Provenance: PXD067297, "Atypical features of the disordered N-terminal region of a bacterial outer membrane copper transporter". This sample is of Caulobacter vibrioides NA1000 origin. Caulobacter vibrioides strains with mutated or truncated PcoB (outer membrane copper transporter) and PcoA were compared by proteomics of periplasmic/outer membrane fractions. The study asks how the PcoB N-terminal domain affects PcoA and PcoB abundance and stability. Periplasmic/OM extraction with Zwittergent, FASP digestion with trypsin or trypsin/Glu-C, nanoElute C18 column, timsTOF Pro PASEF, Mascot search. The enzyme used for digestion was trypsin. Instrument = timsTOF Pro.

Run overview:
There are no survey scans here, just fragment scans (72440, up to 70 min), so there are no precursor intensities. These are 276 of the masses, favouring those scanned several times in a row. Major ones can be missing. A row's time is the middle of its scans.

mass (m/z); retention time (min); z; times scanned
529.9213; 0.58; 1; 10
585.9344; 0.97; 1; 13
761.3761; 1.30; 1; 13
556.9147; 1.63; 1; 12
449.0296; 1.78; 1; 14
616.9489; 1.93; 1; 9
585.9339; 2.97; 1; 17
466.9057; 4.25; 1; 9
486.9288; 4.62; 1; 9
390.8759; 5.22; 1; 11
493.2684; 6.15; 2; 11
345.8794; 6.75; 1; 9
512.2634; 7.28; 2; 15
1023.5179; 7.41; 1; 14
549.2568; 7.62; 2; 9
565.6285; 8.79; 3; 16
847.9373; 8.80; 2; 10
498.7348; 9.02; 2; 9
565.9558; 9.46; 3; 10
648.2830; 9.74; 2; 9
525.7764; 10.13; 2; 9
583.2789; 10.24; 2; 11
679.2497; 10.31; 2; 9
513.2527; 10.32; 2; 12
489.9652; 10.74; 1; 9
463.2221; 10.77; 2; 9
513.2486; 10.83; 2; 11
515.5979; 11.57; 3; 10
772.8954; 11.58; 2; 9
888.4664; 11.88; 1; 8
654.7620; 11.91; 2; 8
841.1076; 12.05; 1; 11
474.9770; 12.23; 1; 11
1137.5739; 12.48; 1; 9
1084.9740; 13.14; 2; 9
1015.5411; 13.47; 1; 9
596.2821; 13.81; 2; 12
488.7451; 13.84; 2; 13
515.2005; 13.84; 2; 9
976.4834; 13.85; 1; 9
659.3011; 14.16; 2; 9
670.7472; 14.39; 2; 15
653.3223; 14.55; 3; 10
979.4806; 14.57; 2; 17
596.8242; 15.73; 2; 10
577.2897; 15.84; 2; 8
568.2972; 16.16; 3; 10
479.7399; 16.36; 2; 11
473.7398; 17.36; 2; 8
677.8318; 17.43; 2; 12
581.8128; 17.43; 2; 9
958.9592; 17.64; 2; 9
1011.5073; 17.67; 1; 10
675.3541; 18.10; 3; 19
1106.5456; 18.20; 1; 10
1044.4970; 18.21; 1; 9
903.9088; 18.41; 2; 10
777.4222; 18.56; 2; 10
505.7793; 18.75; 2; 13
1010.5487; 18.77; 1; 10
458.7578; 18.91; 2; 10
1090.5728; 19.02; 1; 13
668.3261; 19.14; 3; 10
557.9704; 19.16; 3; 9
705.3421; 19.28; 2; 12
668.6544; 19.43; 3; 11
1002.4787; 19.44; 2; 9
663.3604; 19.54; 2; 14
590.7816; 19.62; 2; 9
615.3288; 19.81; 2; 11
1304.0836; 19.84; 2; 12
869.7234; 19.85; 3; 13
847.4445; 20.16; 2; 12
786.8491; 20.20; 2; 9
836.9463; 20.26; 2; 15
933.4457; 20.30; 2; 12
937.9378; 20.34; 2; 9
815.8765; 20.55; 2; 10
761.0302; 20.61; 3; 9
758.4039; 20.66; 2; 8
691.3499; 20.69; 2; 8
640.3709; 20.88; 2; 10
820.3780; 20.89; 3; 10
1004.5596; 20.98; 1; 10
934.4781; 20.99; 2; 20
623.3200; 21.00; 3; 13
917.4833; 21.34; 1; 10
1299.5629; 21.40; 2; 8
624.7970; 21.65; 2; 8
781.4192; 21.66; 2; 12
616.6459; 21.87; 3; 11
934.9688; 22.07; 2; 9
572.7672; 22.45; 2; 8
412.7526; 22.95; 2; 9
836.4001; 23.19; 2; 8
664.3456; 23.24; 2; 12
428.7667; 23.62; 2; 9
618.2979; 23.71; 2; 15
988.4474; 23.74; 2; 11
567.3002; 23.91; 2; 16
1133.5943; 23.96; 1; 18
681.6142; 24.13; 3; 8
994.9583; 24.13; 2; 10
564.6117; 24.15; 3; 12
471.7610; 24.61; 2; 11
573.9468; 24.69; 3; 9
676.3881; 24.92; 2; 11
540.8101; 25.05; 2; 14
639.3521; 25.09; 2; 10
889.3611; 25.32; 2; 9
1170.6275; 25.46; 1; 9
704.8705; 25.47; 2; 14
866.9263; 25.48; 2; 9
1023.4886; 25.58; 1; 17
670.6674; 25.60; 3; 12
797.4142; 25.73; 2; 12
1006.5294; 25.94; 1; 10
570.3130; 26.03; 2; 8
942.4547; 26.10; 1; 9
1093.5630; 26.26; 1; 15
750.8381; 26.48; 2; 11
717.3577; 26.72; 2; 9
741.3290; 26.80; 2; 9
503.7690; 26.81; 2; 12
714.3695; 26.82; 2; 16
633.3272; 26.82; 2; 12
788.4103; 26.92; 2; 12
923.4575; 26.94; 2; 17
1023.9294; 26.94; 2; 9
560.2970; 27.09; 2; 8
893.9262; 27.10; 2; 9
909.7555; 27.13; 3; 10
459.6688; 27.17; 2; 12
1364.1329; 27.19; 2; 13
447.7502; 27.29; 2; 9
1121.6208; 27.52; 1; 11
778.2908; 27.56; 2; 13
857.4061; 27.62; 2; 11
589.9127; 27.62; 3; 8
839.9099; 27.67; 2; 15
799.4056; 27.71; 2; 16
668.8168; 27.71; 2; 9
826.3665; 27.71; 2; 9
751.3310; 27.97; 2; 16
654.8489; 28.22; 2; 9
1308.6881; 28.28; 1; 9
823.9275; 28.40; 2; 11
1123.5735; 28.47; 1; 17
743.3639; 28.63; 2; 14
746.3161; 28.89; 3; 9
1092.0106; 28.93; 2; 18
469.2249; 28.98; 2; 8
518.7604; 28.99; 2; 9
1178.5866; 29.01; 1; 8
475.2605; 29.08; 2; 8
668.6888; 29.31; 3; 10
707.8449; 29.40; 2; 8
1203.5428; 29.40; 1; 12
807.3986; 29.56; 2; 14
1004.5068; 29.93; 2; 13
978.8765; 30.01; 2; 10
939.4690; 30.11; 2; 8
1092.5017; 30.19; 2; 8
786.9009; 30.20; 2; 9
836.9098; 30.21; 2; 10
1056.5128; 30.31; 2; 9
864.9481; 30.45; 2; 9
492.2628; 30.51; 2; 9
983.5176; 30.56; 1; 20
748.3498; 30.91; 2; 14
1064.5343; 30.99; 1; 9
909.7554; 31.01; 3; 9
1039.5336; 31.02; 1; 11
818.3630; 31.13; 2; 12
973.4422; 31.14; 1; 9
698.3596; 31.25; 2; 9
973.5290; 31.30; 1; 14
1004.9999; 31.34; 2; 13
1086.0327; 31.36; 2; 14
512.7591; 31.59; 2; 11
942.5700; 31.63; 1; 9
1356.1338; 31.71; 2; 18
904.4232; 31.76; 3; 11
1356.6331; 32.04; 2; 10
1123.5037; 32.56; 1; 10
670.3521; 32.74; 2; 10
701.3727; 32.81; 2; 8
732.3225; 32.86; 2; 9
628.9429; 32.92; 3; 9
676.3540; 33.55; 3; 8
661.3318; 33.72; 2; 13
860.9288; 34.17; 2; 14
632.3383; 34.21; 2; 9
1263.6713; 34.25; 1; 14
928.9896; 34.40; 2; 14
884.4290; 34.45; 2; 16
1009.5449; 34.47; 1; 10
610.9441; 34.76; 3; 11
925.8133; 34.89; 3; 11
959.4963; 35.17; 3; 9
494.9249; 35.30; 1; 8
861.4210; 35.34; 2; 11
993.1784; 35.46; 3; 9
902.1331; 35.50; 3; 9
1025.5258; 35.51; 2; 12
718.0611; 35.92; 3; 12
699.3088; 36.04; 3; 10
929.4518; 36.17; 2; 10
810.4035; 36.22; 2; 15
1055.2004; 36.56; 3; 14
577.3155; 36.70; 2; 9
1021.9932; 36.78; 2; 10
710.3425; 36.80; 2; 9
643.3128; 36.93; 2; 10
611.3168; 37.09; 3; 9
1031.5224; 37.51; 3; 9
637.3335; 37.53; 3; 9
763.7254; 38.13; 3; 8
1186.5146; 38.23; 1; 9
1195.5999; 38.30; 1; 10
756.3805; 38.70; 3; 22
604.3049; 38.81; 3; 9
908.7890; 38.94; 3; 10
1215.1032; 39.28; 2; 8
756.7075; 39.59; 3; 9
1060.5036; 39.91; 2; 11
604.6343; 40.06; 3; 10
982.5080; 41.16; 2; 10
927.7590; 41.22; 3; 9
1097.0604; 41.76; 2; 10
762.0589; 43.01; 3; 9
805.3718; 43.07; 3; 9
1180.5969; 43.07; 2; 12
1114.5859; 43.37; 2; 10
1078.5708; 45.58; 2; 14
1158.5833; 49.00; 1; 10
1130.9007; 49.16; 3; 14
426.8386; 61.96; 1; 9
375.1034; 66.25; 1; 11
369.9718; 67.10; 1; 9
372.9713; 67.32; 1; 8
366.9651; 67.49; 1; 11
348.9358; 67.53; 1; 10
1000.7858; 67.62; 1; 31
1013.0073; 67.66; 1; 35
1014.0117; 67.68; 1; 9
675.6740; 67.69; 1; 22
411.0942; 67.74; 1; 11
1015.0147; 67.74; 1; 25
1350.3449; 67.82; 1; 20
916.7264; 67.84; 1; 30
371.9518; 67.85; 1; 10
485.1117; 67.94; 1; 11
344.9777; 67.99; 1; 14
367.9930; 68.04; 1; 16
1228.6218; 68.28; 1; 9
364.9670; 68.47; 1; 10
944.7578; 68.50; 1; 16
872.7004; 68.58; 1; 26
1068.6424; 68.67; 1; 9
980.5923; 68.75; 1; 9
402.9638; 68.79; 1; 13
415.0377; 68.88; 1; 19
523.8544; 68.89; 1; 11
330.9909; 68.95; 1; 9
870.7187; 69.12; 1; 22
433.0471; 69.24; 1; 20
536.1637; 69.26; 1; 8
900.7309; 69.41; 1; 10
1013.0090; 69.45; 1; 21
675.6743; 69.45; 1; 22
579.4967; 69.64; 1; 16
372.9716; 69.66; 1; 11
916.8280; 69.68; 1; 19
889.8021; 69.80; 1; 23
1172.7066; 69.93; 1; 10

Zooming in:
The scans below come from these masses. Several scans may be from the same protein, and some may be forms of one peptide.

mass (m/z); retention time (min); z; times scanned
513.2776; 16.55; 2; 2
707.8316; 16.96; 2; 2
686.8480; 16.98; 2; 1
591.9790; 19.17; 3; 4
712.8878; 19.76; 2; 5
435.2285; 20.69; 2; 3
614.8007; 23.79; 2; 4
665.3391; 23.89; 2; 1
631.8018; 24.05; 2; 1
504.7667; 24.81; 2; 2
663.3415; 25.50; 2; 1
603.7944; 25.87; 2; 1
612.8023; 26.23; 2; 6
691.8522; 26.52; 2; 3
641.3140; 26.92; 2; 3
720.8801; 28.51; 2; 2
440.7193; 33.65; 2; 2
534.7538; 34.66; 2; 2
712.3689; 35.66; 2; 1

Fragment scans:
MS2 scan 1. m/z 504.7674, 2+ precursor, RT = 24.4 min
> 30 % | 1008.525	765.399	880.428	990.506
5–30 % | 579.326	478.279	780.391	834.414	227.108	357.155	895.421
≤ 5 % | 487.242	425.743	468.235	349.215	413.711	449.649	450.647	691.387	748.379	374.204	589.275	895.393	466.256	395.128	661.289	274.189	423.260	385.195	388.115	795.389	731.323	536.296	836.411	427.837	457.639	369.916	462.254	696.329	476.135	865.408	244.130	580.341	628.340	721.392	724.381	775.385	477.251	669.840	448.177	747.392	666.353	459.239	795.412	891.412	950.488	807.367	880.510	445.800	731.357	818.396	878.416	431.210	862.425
Interpreted peaks:
- y2, 274.189
- y4, 478.279
- y5, 579.326
- y6, 765.399
- y7, 880.428
- b2, 244.130
- b7, 834.414
- y6-H2O, 747.392
- y6-NH3, 748.379
- y6-H2O++, 374.204
- y7-H2O, 862.425
- p, 1008.525
Top candidate: KDWTGFVR - firm

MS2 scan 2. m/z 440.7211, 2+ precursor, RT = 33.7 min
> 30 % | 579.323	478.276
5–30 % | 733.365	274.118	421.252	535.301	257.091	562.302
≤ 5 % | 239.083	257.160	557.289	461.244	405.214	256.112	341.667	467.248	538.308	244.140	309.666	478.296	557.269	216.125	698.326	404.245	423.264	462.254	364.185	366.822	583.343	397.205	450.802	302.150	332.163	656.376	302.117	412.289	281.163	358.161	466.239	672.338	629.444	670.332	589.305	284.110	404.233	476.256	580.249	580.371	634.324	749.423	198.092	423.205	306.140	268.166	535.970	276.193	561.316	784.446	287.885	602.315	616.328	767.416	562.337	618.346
Interpreted peaks:
- y3, 421.252
- y4, 478.276
- y5, 579.323
- b2, 302.117
- y2-NH3, 257.160
- y3-NH3, 404.233
- y4-NH3, 461.244
- y5-H2O, 561.316
- y5-NH3, 562.302
- y5-H2O++, 281.163
- a2, 274.118
- int TGFV, 405.214
Top candidate: DWTGFVR - fair

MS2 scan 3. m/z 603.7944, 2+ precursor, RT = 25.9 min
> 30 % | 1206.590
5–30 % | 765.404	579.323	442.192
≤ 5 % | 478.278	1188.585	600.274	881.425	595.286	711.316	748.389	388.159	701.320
Interpreted peaks:
- y4, 478.278
- y5, 579.323
- y6, 765.404
- b4, 442.192
- y6-NH3, 748.389
- b6-H2O, 711.316
- p-NH3++, 595.286
- p, 1206.590
Top candidate: T(-h2o)DKDWTGFVR - speculative or TDKD(-h2o)WTGFVR - speculative or TD(-h2o)KDWTGFVR - speculative
These differ only in where the modification sits.

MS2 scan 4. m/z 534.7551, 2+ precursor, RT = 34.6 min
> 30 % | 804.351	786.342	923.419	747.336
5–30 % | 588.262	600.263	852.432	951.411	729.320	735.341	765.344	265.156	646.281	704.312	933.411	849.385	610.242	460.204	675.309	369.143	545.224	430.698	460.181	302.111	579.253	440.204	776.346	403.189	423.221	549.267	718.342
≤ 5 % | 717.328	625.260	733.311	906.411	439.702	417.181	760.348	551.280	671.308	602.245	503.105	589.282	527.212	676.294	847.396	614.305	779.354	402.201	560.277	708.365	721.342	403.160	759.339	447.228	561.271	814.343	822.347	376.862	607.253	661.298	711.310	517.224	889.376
Interpreted peaks:
- y2, 265.156
- y4, 423.221
- y7, 852.432
- b4, 460.204
- b5, 646.281
- b6, 747.336
- b7, 804.351
- b8, 951.411
- b6-H2O, 729.320
- b7-H2O, 786.342
- b8-H2O, 933.411
- a8, 923.419
- int DW, 302.111
- int DWT, 403.160
- int DWTG, 460.181
Top candidate: TDKDWTGFV - firm

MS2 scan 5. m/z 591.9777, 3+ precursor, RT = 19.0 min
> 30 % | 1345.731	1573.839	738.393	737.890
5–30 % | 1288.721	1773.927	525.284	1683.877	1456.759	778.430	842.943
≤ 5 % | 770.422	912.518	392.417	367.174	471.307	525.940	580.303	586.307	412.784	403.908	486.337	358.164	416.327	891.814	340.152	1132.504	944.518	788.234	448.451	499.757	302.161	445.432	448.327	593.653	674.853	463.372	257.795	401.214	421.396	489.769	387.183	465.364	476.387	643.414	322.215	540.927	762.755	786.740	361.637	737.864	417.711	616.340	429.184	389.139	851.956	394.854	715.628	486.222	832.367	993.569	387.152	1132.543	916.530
Interpreted peaks:
- y5, 643.414
- y5++, 322.215
- y8, 912.518
- y10++, 616.340
- y11, 1288.721
- y12, 1345.731
- y13++, 737.890
- y14, 1573.839
- y14+++, 525.284
- y15++, 851.956
- b5, 486.222
- y13-H2O, 1456.759
- y14-H2O++, 778.430
- y15-H2O++, 842.943
- p-NH3+++, 586.307
- p, 1773.927
- y13++ 13C, 738.393
Top candidate: AEVEGGYRPGDLK(cam)AVR - fair

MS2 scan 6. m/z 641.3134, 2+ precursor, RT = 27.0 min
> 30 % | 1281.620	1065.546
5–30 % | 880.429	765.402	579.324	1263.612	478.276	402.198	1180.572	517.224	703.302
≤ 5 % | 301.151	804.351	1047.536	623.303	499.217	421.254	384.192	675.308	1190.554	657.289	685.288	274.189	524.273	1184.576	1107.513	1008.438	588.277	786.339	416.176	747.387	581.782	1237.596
Relative to scan 1, this peptide measures about 273.09 Da heavier. The peaks in common include that scan's y2, y4, y5, y6 and y7. Moved by the same mass: that scan's b2 to 517.224 (b4 here), b7 to 1107.513 (b9 here).
Interpreted peaks:
- y2, 274.189
- y3, 421.254
- y4, 478.276
- y5, 579.324
- y6, 765.402
- y7, 880.429
- y8, 1065.546
- y9, 1180.572
- b3, 402.198
- b4, 517.224
- b5, 703.302
- b6, 804.351
- b8, 1008.438
- b9, 1107.513
- y6-H2O, 747.387
- y8-H2O, 1047.536
- y8-H2O++, 524.273
- y9-H2O++, 581.782
- b3-H2O, 384.192
- b4-H2O, 499.217
- b5-H2O, 685.288
- b6-H2O, 786.339
- a5, 675.308
- p, 1281.620
- int DK(cam), 301.151
- int DK(cam)D, 416.176
- int K(cam)DWT, 588.277
Top candidate: TDK(cam)DWTGFVR - fair

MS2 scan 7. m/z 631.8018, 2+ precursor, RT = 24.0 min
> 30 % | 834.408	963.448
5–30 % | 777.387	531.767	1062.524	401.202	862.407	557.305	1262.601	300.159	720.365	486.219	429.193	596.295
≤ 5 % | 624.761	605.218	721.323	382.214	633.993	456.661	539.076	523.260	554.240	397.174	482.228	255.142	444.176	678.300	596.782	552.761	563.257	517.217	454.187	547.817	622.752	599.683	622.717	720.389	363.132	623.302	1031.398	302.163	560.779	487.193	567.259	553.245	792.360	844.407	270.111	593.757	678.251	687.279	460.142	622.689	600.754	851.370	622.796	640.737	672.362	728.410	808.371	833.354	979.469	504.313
Interpreted peaks:
- y4, 401.202
- y5, 557.305
- y6, 720.365
- y7, 777.387
- y8, 834.408
- y9, 963.448
- y9++, 482.228
- y10, 1062.524
- y10++, 531.767
- y11++, 596.295
- b3, 300.159
- b4, 429.193
- b5, 486.219
- b8, 862.407
- y10-NH3++, 523.260
- b8-H2O, 844.407
- p-H2O++, 622.796
- p-NH3++, 623.302
- p, 1262.601
Top candidate: AEVEGGYRPGDL - firm

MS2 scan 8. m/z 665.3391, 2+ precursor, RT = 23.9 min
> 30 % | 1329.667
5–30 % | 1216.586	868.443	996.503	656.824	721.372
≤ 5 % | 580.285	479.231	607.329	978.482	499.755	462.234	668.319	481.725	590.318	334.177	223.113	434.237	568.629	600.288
Interpreted peaks:
- y3, 479.231
- y4, 607.329
- y5, 721.372
- y6, 868.443
- y7, 996.503
- y8++, 580.285
- y9, 1216.586
- b3, 334.177
- b4, 462.234
- y9-NH3++, 600.288
- a4, 434.237
- p-NH3++, 656.824
- p, 1329.667
Top candidate: LGYQFNKNW(kyn)R - good

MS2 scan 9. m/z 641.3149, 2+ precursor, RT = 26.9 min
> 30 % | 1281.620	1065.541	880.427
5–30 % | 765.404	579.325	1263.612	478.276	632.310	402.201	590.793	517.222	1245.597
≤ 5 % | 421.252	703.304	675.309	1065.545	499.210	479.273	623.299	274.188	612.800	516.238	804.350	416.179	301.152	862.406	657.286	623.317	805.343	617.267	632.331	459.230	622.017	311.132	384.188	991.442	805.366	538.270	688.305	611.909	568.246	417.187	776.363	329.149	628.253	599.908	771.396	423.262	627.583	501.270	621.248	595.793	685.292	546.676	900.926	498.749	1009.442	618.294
Compared with scan 1, the neutral mass is about 273.09 Da heavier. The peaks in common include that scan's y2, y4, y5, y6 and y7. Moved by the same mass: scan 1's b2 to 517.222 (b4 here).
Interpreted peaks:
- y2, 274.188
- y3, 421.252
- y4, 478.276
- y5, 579.325
- y6, 765.404
- y7, 880.427
- y8, 1065.545
- y9++, 590.793
- b3, 402.201
- b4, 517.222
- b5, 703.304
- b6, 804.350
- b3-H2O, 384.188
- b4-H2O, 499.210
- b5-H2O, 685.292
- a5, 675.309
- p-H2O++, 632.310
- p, 1281.620
- int DK(cam), 301.152
- int DK(cam)D, 416.179
Top candidate: TDK(cam)DWTGFVR - fair

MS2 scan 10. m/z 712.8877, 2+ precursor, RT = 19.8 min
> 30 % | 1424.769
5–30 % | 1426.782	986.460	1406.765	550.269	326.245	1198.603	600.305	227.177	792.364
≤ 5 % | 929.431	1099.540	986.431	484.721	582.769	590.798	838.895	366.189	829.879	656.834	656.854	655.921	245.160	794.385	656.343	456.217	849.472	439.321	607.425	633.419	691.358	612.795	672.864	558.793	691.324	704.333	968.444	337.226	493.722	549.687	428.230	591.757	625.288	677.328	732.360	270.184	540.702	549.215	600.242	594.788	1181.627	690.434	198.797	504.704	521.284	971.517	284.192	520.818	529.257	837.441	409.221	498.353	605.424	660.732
Interpreted peaks:
- y7, 691.324
- y8, 792.364
- y9, 929.431
- y10, 986.460
- y10++, 493.722
- y11, 1099.540
- y11++, 550.269
- y12, 1198.603
- y13++, 656.343
- b2, 227.177
- b3, 326.245
- b4, 439.321
- b6, 633.419
- b8, 849.472
- b12, 1181.627
- y9-H2O++, 456.217
- y10-H2O, 968.444
- y10-H2O++, 484.721
- y12-H2O++, 590.798
- p, 1424.769
- int IGHT, 409.221
Top candidate: IIVIGHTDTSGSPK - firm

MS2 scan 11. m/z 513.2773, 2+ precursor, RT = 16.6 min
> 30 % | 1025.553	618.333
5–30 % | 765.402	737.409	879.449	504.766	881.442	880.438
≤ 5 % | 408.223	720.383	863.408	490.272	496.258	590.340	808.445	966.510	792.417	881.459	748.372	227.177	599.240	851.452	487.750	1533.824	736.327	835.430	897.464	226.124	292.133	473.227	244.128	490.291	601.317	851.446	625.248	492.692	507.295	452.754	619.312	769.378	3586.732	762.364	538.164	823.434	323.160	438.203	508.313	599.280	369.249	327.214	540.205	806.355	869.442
Interpreted peaks:
- y3, 408.223
- y7, 869.442
- b3, 327.214
- b4, 490.272
- b5, 618.333
- b6, 765.402
- b7, 879.449
- y2-NH3, 244.128
- b5-NH3, 601.317
- b6-NH3, 748.372
- a5, 590.340
- a6, 737.409
- a7, 851.452
- p-NH3++, 504.766
- p, 1025.553
Top candidate: RLGYQFNK - firm

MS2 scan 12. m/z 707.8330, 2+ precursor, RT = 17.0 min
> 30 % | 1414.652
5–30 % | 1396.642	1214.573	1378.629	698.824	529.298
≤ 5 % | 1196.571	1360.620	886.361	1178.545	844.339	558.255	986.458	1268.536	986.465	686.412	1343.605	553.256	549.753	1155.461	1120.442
Interpreted peaks:
- y5, 529.298
- y10++, 558.255
- y11, 1214.573
- y12, 1343.605
- b8, 886.361
- b11, 1155.461
- b12, 1268.536
- y11-H2O, 1196.571
- p-H2O++, 698.824
- p, 1414.652
Top candidate: AEVEGGYRPGDLK and an aluminium ion in place of three protons (+23.958 Da), position not fixed by the fragments - good

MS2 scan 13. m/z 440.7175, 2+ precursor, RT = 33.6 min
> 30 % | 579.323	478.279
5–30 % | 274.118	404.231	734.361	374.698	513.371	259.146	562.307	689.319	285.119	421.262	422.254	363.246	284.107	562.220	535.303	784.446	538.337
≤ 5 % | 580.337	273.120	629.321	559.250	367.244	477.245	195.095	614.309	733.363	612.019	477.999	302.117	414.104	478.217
Interpreted peaks:
- y3, 421.262
- y4, 478.279
- y5, 579.323
- b2, 302.117
- y3-NH3, 404.231
- y5-NH3, 562.307
- y6-NH3++, 374.698
- b2-H2O, 284.107
- a2, 274.118
Top candidate: DWTGFVR - good

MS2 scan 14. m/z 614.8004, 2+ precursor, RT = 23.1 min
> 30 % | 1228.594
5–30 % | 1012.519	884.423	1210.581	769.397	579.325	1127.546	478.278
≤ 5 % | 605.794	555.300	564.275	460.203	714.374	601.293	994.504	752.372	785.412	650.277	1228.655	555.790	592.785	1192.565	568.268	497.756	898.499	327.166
Against scan 13, the neutral mass is about 348.17 Da heavier. The peaks in common include scan 13's y4 and y5. Moved by the same mass: scan 13's b2 to 650.277 (b5 here).
Interpreted peaks:
- y4, 478.278
- y5, 579.325
- y6, 769.397
- y7, 884.423
- y8, 1012.519
- y9, 1127.546
- y9++, 564.275
- b4, 460.203
- b5, 650.277
- y6-NH3, 752.372
- y8-H2O, 994.504
- y8-H2O++, 497.756
- b3-H2O, 327.166
- p-H2O++, 605.794
- p, 1228.594
Top candidate: TDKDW(kyn)TGFVR - good

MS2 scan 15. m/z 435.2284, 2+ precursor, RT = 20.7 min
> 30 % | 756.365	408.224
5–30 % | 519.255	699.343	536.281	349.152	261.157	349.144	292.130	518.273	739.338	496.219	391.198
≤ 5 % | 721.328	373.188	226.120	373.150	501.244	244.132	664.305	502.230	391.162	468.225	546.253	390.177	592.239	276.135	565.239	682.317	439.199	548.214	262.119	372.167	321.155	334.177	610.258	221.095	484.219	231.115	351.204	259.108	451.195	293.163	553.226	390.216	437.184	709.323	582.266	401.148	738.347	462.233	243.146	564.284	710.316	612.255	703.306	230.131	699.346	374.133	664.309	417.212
Relative to scan 11, the neutral mass is about 156.10 Da lighter. The peaks in common include that scan's y3. Moved by the same mass: scan 11's b4 to 334.177 (b3 here), b5 to 462.233 (b4 here).
Interpreted peaks:
- y2, 261.157
- y3, 408.224
- y4, 536.281
- y5, 699.346
- y6, 756.365
- b3, 334.177
- b4, 462.233
- y2-H2O, 243.146
- y2-NH3, 244.132
- y3-H2O, 390.216
- y3-NH3, 391.198
- y4-H2O, 518.273
- y4-NH3, 519.255
- y5-NH3, 682.317
- y6-NH3, 739.338
- int FN, 262.119
- int QF, 276.135
- int YQ, 292.130
- int GYQ, 349.152
- int QFN, 390.177
- int YQF, 439.199
- int GYQF, 496.219
Top candidate: LGYQFNK - firm

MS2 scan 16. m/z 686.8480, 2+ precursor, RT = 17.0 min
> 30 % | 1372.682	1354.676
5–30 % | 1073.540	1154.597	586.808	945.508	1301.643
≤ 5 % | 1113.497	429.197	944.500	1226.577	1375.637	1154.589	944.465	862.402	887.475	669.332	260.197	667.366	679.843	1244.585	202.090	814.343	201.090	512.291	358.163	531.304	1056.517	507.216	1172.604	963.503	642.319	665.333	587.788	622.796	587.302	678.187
Compared with scan 12, the neutral mass is about 41.97 Da lighter. Shifted by that mass: that scan's b11 to 1113.497, b12 to 1226.577, y11 to 1172.604, y12 to 1301.643.
Interpreted peaks:
- y2, 260.197
- y8, 887.475
- y9, 944.500
- y10, 1073.540
- y11, 1172.604
- y11++, 586.808
- y12, 1301.643
- b2, 201.090
- b4, 429.197
- b8, 862.402
- b11, 1113.497
- b12, 1226.577
- y10-NH3, 1056.517
- y11-H2O, 1154.597
- y12-H2O++, 642.319
- p, 1372.682
- int EVE, 358.163
Top candidate: AEVEGGYRPGD(-h2o)LK - good

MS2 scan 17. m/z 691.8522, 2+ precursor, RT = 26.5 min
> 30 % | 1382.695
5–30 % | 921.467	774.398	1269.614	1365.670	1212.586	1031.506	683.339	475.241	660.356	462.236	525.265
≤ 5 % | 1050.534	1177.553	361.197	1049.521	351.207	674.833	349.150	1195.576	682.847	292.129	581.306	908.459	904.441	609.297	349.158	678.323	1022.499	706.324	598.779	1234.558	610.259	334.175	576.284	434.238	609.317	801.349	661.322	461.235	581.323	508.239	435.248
Compared with scan 8, the neutral mass is about 53.03 Da heavier. Recurring here: that scan's b3 and b4. Moved by the same mass: scan 8's y4 to 660.356, y5 to 774.398, y6 to 921.467, y7 to 1049.521, y9 to 1269.614.
Interpreted peaks:
- y2, 361.197
- y3, 475.241
- y4, 660.356
- y5, 774.398
- y6, 921.467
- y6++, 461.235
- y7, 1049.521
- y7++, 525.265
- y8, 1212.586
- y9, 1269.614
- b3, 334.175
- b4, 462.236
- b5, 609.297
- b7, 908.459
- b8, 1022.499
- y6-NH3, 904.441
- b6-NH3, 706.324
- a4, 434.238
- a5, 581.306
- p-H2O++, 682.847
- p-NH3++, 683.339
- p, 1382.695
- int YQ, 292.129
- int GYQ, 349.150
Top candidate: LGYQFNK(cam)NWR - good

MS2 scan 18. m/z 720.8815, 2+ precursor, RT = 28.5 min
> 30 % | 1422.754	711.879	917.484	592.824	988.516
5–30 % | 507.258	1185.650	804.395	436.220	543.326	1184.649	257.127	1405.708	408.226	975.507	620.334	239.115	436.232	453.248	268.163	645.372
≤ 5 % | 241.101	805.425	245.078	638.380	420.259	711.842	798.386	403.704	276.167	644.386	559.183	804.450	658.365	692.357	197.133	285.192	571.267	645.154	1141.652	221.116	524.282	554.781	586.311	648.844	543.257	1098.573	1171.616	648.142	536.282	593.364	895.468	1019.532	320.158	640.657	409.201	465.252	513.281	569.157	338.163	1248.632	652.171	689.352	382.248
Interpreted peaks:
- y2, 276.167
- y5, 543.326
- y7, 804.395
- y8, 917.484
- y9, 988.516
- y11, 1184.649
- y11++, 592.824
- b2, 257.127
- b4, 453.248
- b5, 524.282
- b2-H2O, 239.115
- b4-NH3, 436.220
- b5-NH3, 507.258
- b6-NH3, 620.334
- b12-H2O, 1248.632
- p-H2O++, 711.879
- int PVA, 268.163
- y11 13C, 1185.650
Top candidate: QQPVALC(cam)TPGITR - firm

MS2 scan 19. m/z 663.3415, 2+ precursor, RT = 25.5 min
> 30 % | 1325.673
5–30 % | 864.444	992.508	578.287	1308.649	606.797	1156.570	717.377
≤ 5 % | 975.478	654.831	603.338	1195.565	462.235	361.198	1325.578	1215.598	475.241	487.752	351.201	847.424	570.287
Relative to scan 17, this peptide measures about 57.02 Da lighter. The peaks in common include scan 17's b4, y2 and y3. Moved by the same mass: scan 17's y4 to 603.338, y5 to 717.377, y6 to 864.444, y7 to 992.508.
Interpreted peaks:
- y2, 361.198
- y3, 475.241
- y4, 603.338
- y5, 717.377
- y6, 864.444
- y7, 992.508
- y8++, 578.287
- y9++, 606.797
- b4, 462.235
- y6-NH3, 847.424
- y7-NH3, 975.478
- y9-NH3, 1195.565
- p-NH3++, 654.831
- p, 1325.673
Top candidate: LGYQFNKNWR - firm

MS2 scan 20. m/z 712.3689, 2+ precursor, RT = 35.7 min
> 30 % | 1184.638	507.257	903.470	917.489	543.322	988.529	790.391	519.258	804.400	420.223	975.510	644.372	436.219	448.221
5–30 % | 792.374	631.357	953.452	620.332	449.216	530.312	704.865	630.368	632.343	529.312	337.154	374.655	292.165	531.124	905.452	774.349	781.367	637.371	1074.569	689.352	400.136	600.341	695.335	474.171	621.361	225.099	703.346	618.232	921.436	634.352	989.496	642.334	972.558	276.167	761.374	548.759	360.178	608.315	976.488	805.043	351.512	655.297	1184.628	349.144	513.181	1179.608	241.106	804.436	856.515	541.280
Relative to scan 18, the neutral mass is about 17.03 Da lighter. Shared peaks include scan 18's y2, y5, y7, y8, y9 and y11. Moved by the same mass: that scan's b4 to 436.219, b5 to 507.257.
Interpreted peaks:
- y2, 276.167
- y5, 543.322
- y6, 644.372
- y7, 804.400
- y8, 917.489
- y9, 988.529
- y11, 1184.638
- b3, 337.154
- b4, 436.219
- b5, 507.257
- b6, 620.332
- int PVALC(cam), 541.280
Top candidate: (pyro)-QQPVALC(cam)TPGITR - firm

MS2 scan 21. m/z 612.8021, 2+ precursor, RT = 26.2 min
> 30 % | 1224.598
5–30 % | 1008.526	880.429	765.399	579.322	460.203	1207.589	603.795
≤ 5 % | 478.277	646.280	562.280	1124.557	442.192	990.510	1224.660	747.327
Compared with scan 14, this peptide measures about 4.00 Da lighter. Shared peaks include that scan's b4, y4 and y5. Shifted by that mass, divided by the ion's charge: that scan's b5 to 646.280, y6 to 765.399, y7 to 880.429, y8 to 1008.526, y9++ to 562.280.
Interpreted peaks:
- y4, 478.277
- y5, 579.322
- y6, 765.399
- y7, 880.429
- y8, 1008.526
- y9++, 562.280
- b4, 460.203
- b5, 646.280
- b6, 747.327
- y8-H2O, 990.510
- b4-H2O, 442.192
- p-H2O++, 603.795
- p, 1224.598
Top candidate: TDKDWTGFVR - firm

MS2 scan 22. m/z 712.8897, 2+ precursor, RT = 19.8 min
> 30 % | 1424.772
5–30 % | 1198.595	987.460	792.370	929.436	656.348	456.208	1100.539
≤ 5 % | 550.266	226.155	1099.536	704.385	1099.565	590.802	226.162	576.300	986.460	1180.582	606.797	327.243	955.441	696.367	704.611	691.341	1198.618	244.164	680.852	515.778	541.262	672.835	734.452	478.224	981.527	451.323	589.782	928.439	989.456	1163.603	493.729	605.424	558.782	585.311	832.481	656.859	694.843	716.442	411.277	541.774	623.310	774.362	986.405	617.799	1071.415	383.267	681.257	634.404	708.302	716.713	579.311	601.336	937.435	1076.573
Same precursor as scan 10 and at about the same time. Shared peaks include scan 10's y8, y9, y10, y10++, y11, y11++, y12 and y13++.
Interpreted peaks:
- y2, 244.164
- y6, 576.300
- y8, 792.370
- y9, 929.436
- y10, 986.460
- y10++, 493.729
- y11, 1099.536
- y11++, 550.266
- y12, 1198.595
- y13++, 656.348
- b7, 734.452
- y2-H2O, 226.155
- y8-H2O, 774.362
- y9-H2O++, 456.208
- y11-H2O++, 541.262
- y12-H2O, 1180.582
- y12-H2O++, 590.802
- b7-H2O, 716.442
- b11-H2O, 1076.573
- b12-H2O, 1163.603
- p-NH3++, 704.385
- p, 1424.772
- int IVIG, 383.267
Top candidate: IIVIGHTDTSGSPK - firm

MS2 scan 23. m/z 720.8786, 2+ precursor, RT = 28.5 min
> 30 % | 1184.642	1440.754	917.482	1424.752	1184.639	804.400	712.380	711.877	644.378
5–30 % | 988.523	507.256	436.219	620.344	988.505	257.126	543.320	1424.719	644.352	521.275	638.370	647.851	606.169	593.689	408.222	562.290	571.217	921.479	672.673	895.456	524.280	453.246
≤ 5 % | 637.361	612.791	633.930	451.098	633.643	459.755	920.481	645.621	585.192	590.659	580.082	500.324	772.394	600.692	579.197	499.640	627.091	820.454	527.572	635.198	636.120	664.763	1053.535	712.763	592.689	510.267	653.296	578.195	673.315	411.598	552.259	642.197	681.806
The same precursor as scan 18 and at about the same time. Shared peaks include that scan's b2, b4, b5, y5, y7, y8, y9 and y11.
Interpreted peaks:
- y5, 543.320
- y6, 644.378
- y7, 804.400
- y8, 917.482
- y9, 988.523
- y11, 1184.642
- b2, 257.126
- b4, 453.246
- b5, 524.280
- b6, 637.361
- y12-H2O++, 647.851
- b4-NH3, 436.219
- b5-NH3, 507.256
- b6-NH3, 620.344
- p-H2O++, 711.877
- p-NH3++, 712.380
- p, 1440.754
Top candidate: QQPVALC(cam)TPGITR - good

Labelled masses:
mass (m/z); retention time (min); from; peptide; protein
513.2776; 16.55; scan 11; RLGYQFNK; Outer membrane protein (A0A0H3CCM9)
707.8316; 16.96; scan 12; AEVEGGYRPGDLK with an aluminium ion in place of three protons (+23.958 Da); the site is not settled; Outer membrane protein (A0A0H3CCM9)
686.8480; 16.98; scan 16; AEVEGGYRPGD(-h2o)LK; Outer membrane protein (A0A0H3CCM9)
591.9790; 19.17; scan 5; AEVEGGYRPGDLK(cam)AVR (uncertain); Outer membrane protein (A0A0H3CCM9), if the peptide is right
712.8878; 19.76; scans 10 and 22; IIVIGHTDTSGSPK; a variant or close relative of Outer membrane protein (A0A0H3CCM9)
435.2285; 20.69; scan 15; LGYQFNK; Outer membrane protein (A0A0H3CCM9)
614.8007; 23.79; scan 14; TDKDW(kyn)TGFVR; Outer membrane protein (A0A0H3CCM9)
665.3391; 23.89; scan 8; LGYQFNKNW(kyn)R; Outer membrane protein (A0A0H3CCM9)
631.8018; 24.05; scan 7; AEVEGGYRPGDL; Outer membrane protein (A0A0H3CCM9)
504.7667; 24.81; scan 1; KDWTGFVR; Outer membrane protein (A0A0H3CCM9)
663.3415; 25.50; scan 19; LGYQFNKNWR; Outer membrane protein (A0A0H3CCM9)
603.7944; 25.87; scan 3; T(-h2o)DKDWTGFVR (only a guess); Outer membrane protein (A0A0H3CCM9), if the peptide is right
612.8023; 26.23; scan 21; TDKDWTGFVR; Outer membrane protein (A0A0H3CCM9)
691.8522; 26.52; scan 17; LGYQFNK(cam)NWR; Outer membrane protein (A0A0H3CCM9)
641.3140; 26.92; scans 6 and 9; TDK(cam)DWTGFVR (uncertain); Outer membrane protein (A0A0H3CCM9), if the peptide is right
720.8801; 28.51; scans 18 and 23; QQPVALC(cam)TPGITR; a variant or close relative of Outer membrane protein (A0A0H3CCM9)
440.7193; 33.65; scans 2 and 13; DWTGFVR; Outer membrane protein (A0A0H3CCM9)
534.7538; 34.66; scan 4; TDKDWTGFV; Outer membrane protein (A0A0H3CCM9)
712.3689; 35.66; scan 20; (pyro)-QQPVALC(cam)TPGITR; a variant or close relative of Outer membrane protein (A0A0H3CCM9)

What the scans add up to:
- Scans 1, 4, 7, 8, 10, 11, 12, 13, 14, 15, 16, 17, 18, 19, 20, 21, 22 and 23: 11 peptides of Outer membrane protein (CCNA_03609, A0A0H3CCM9) or of its close relatives. Scans 2, 3, 5, 6 and 9 may belong here too.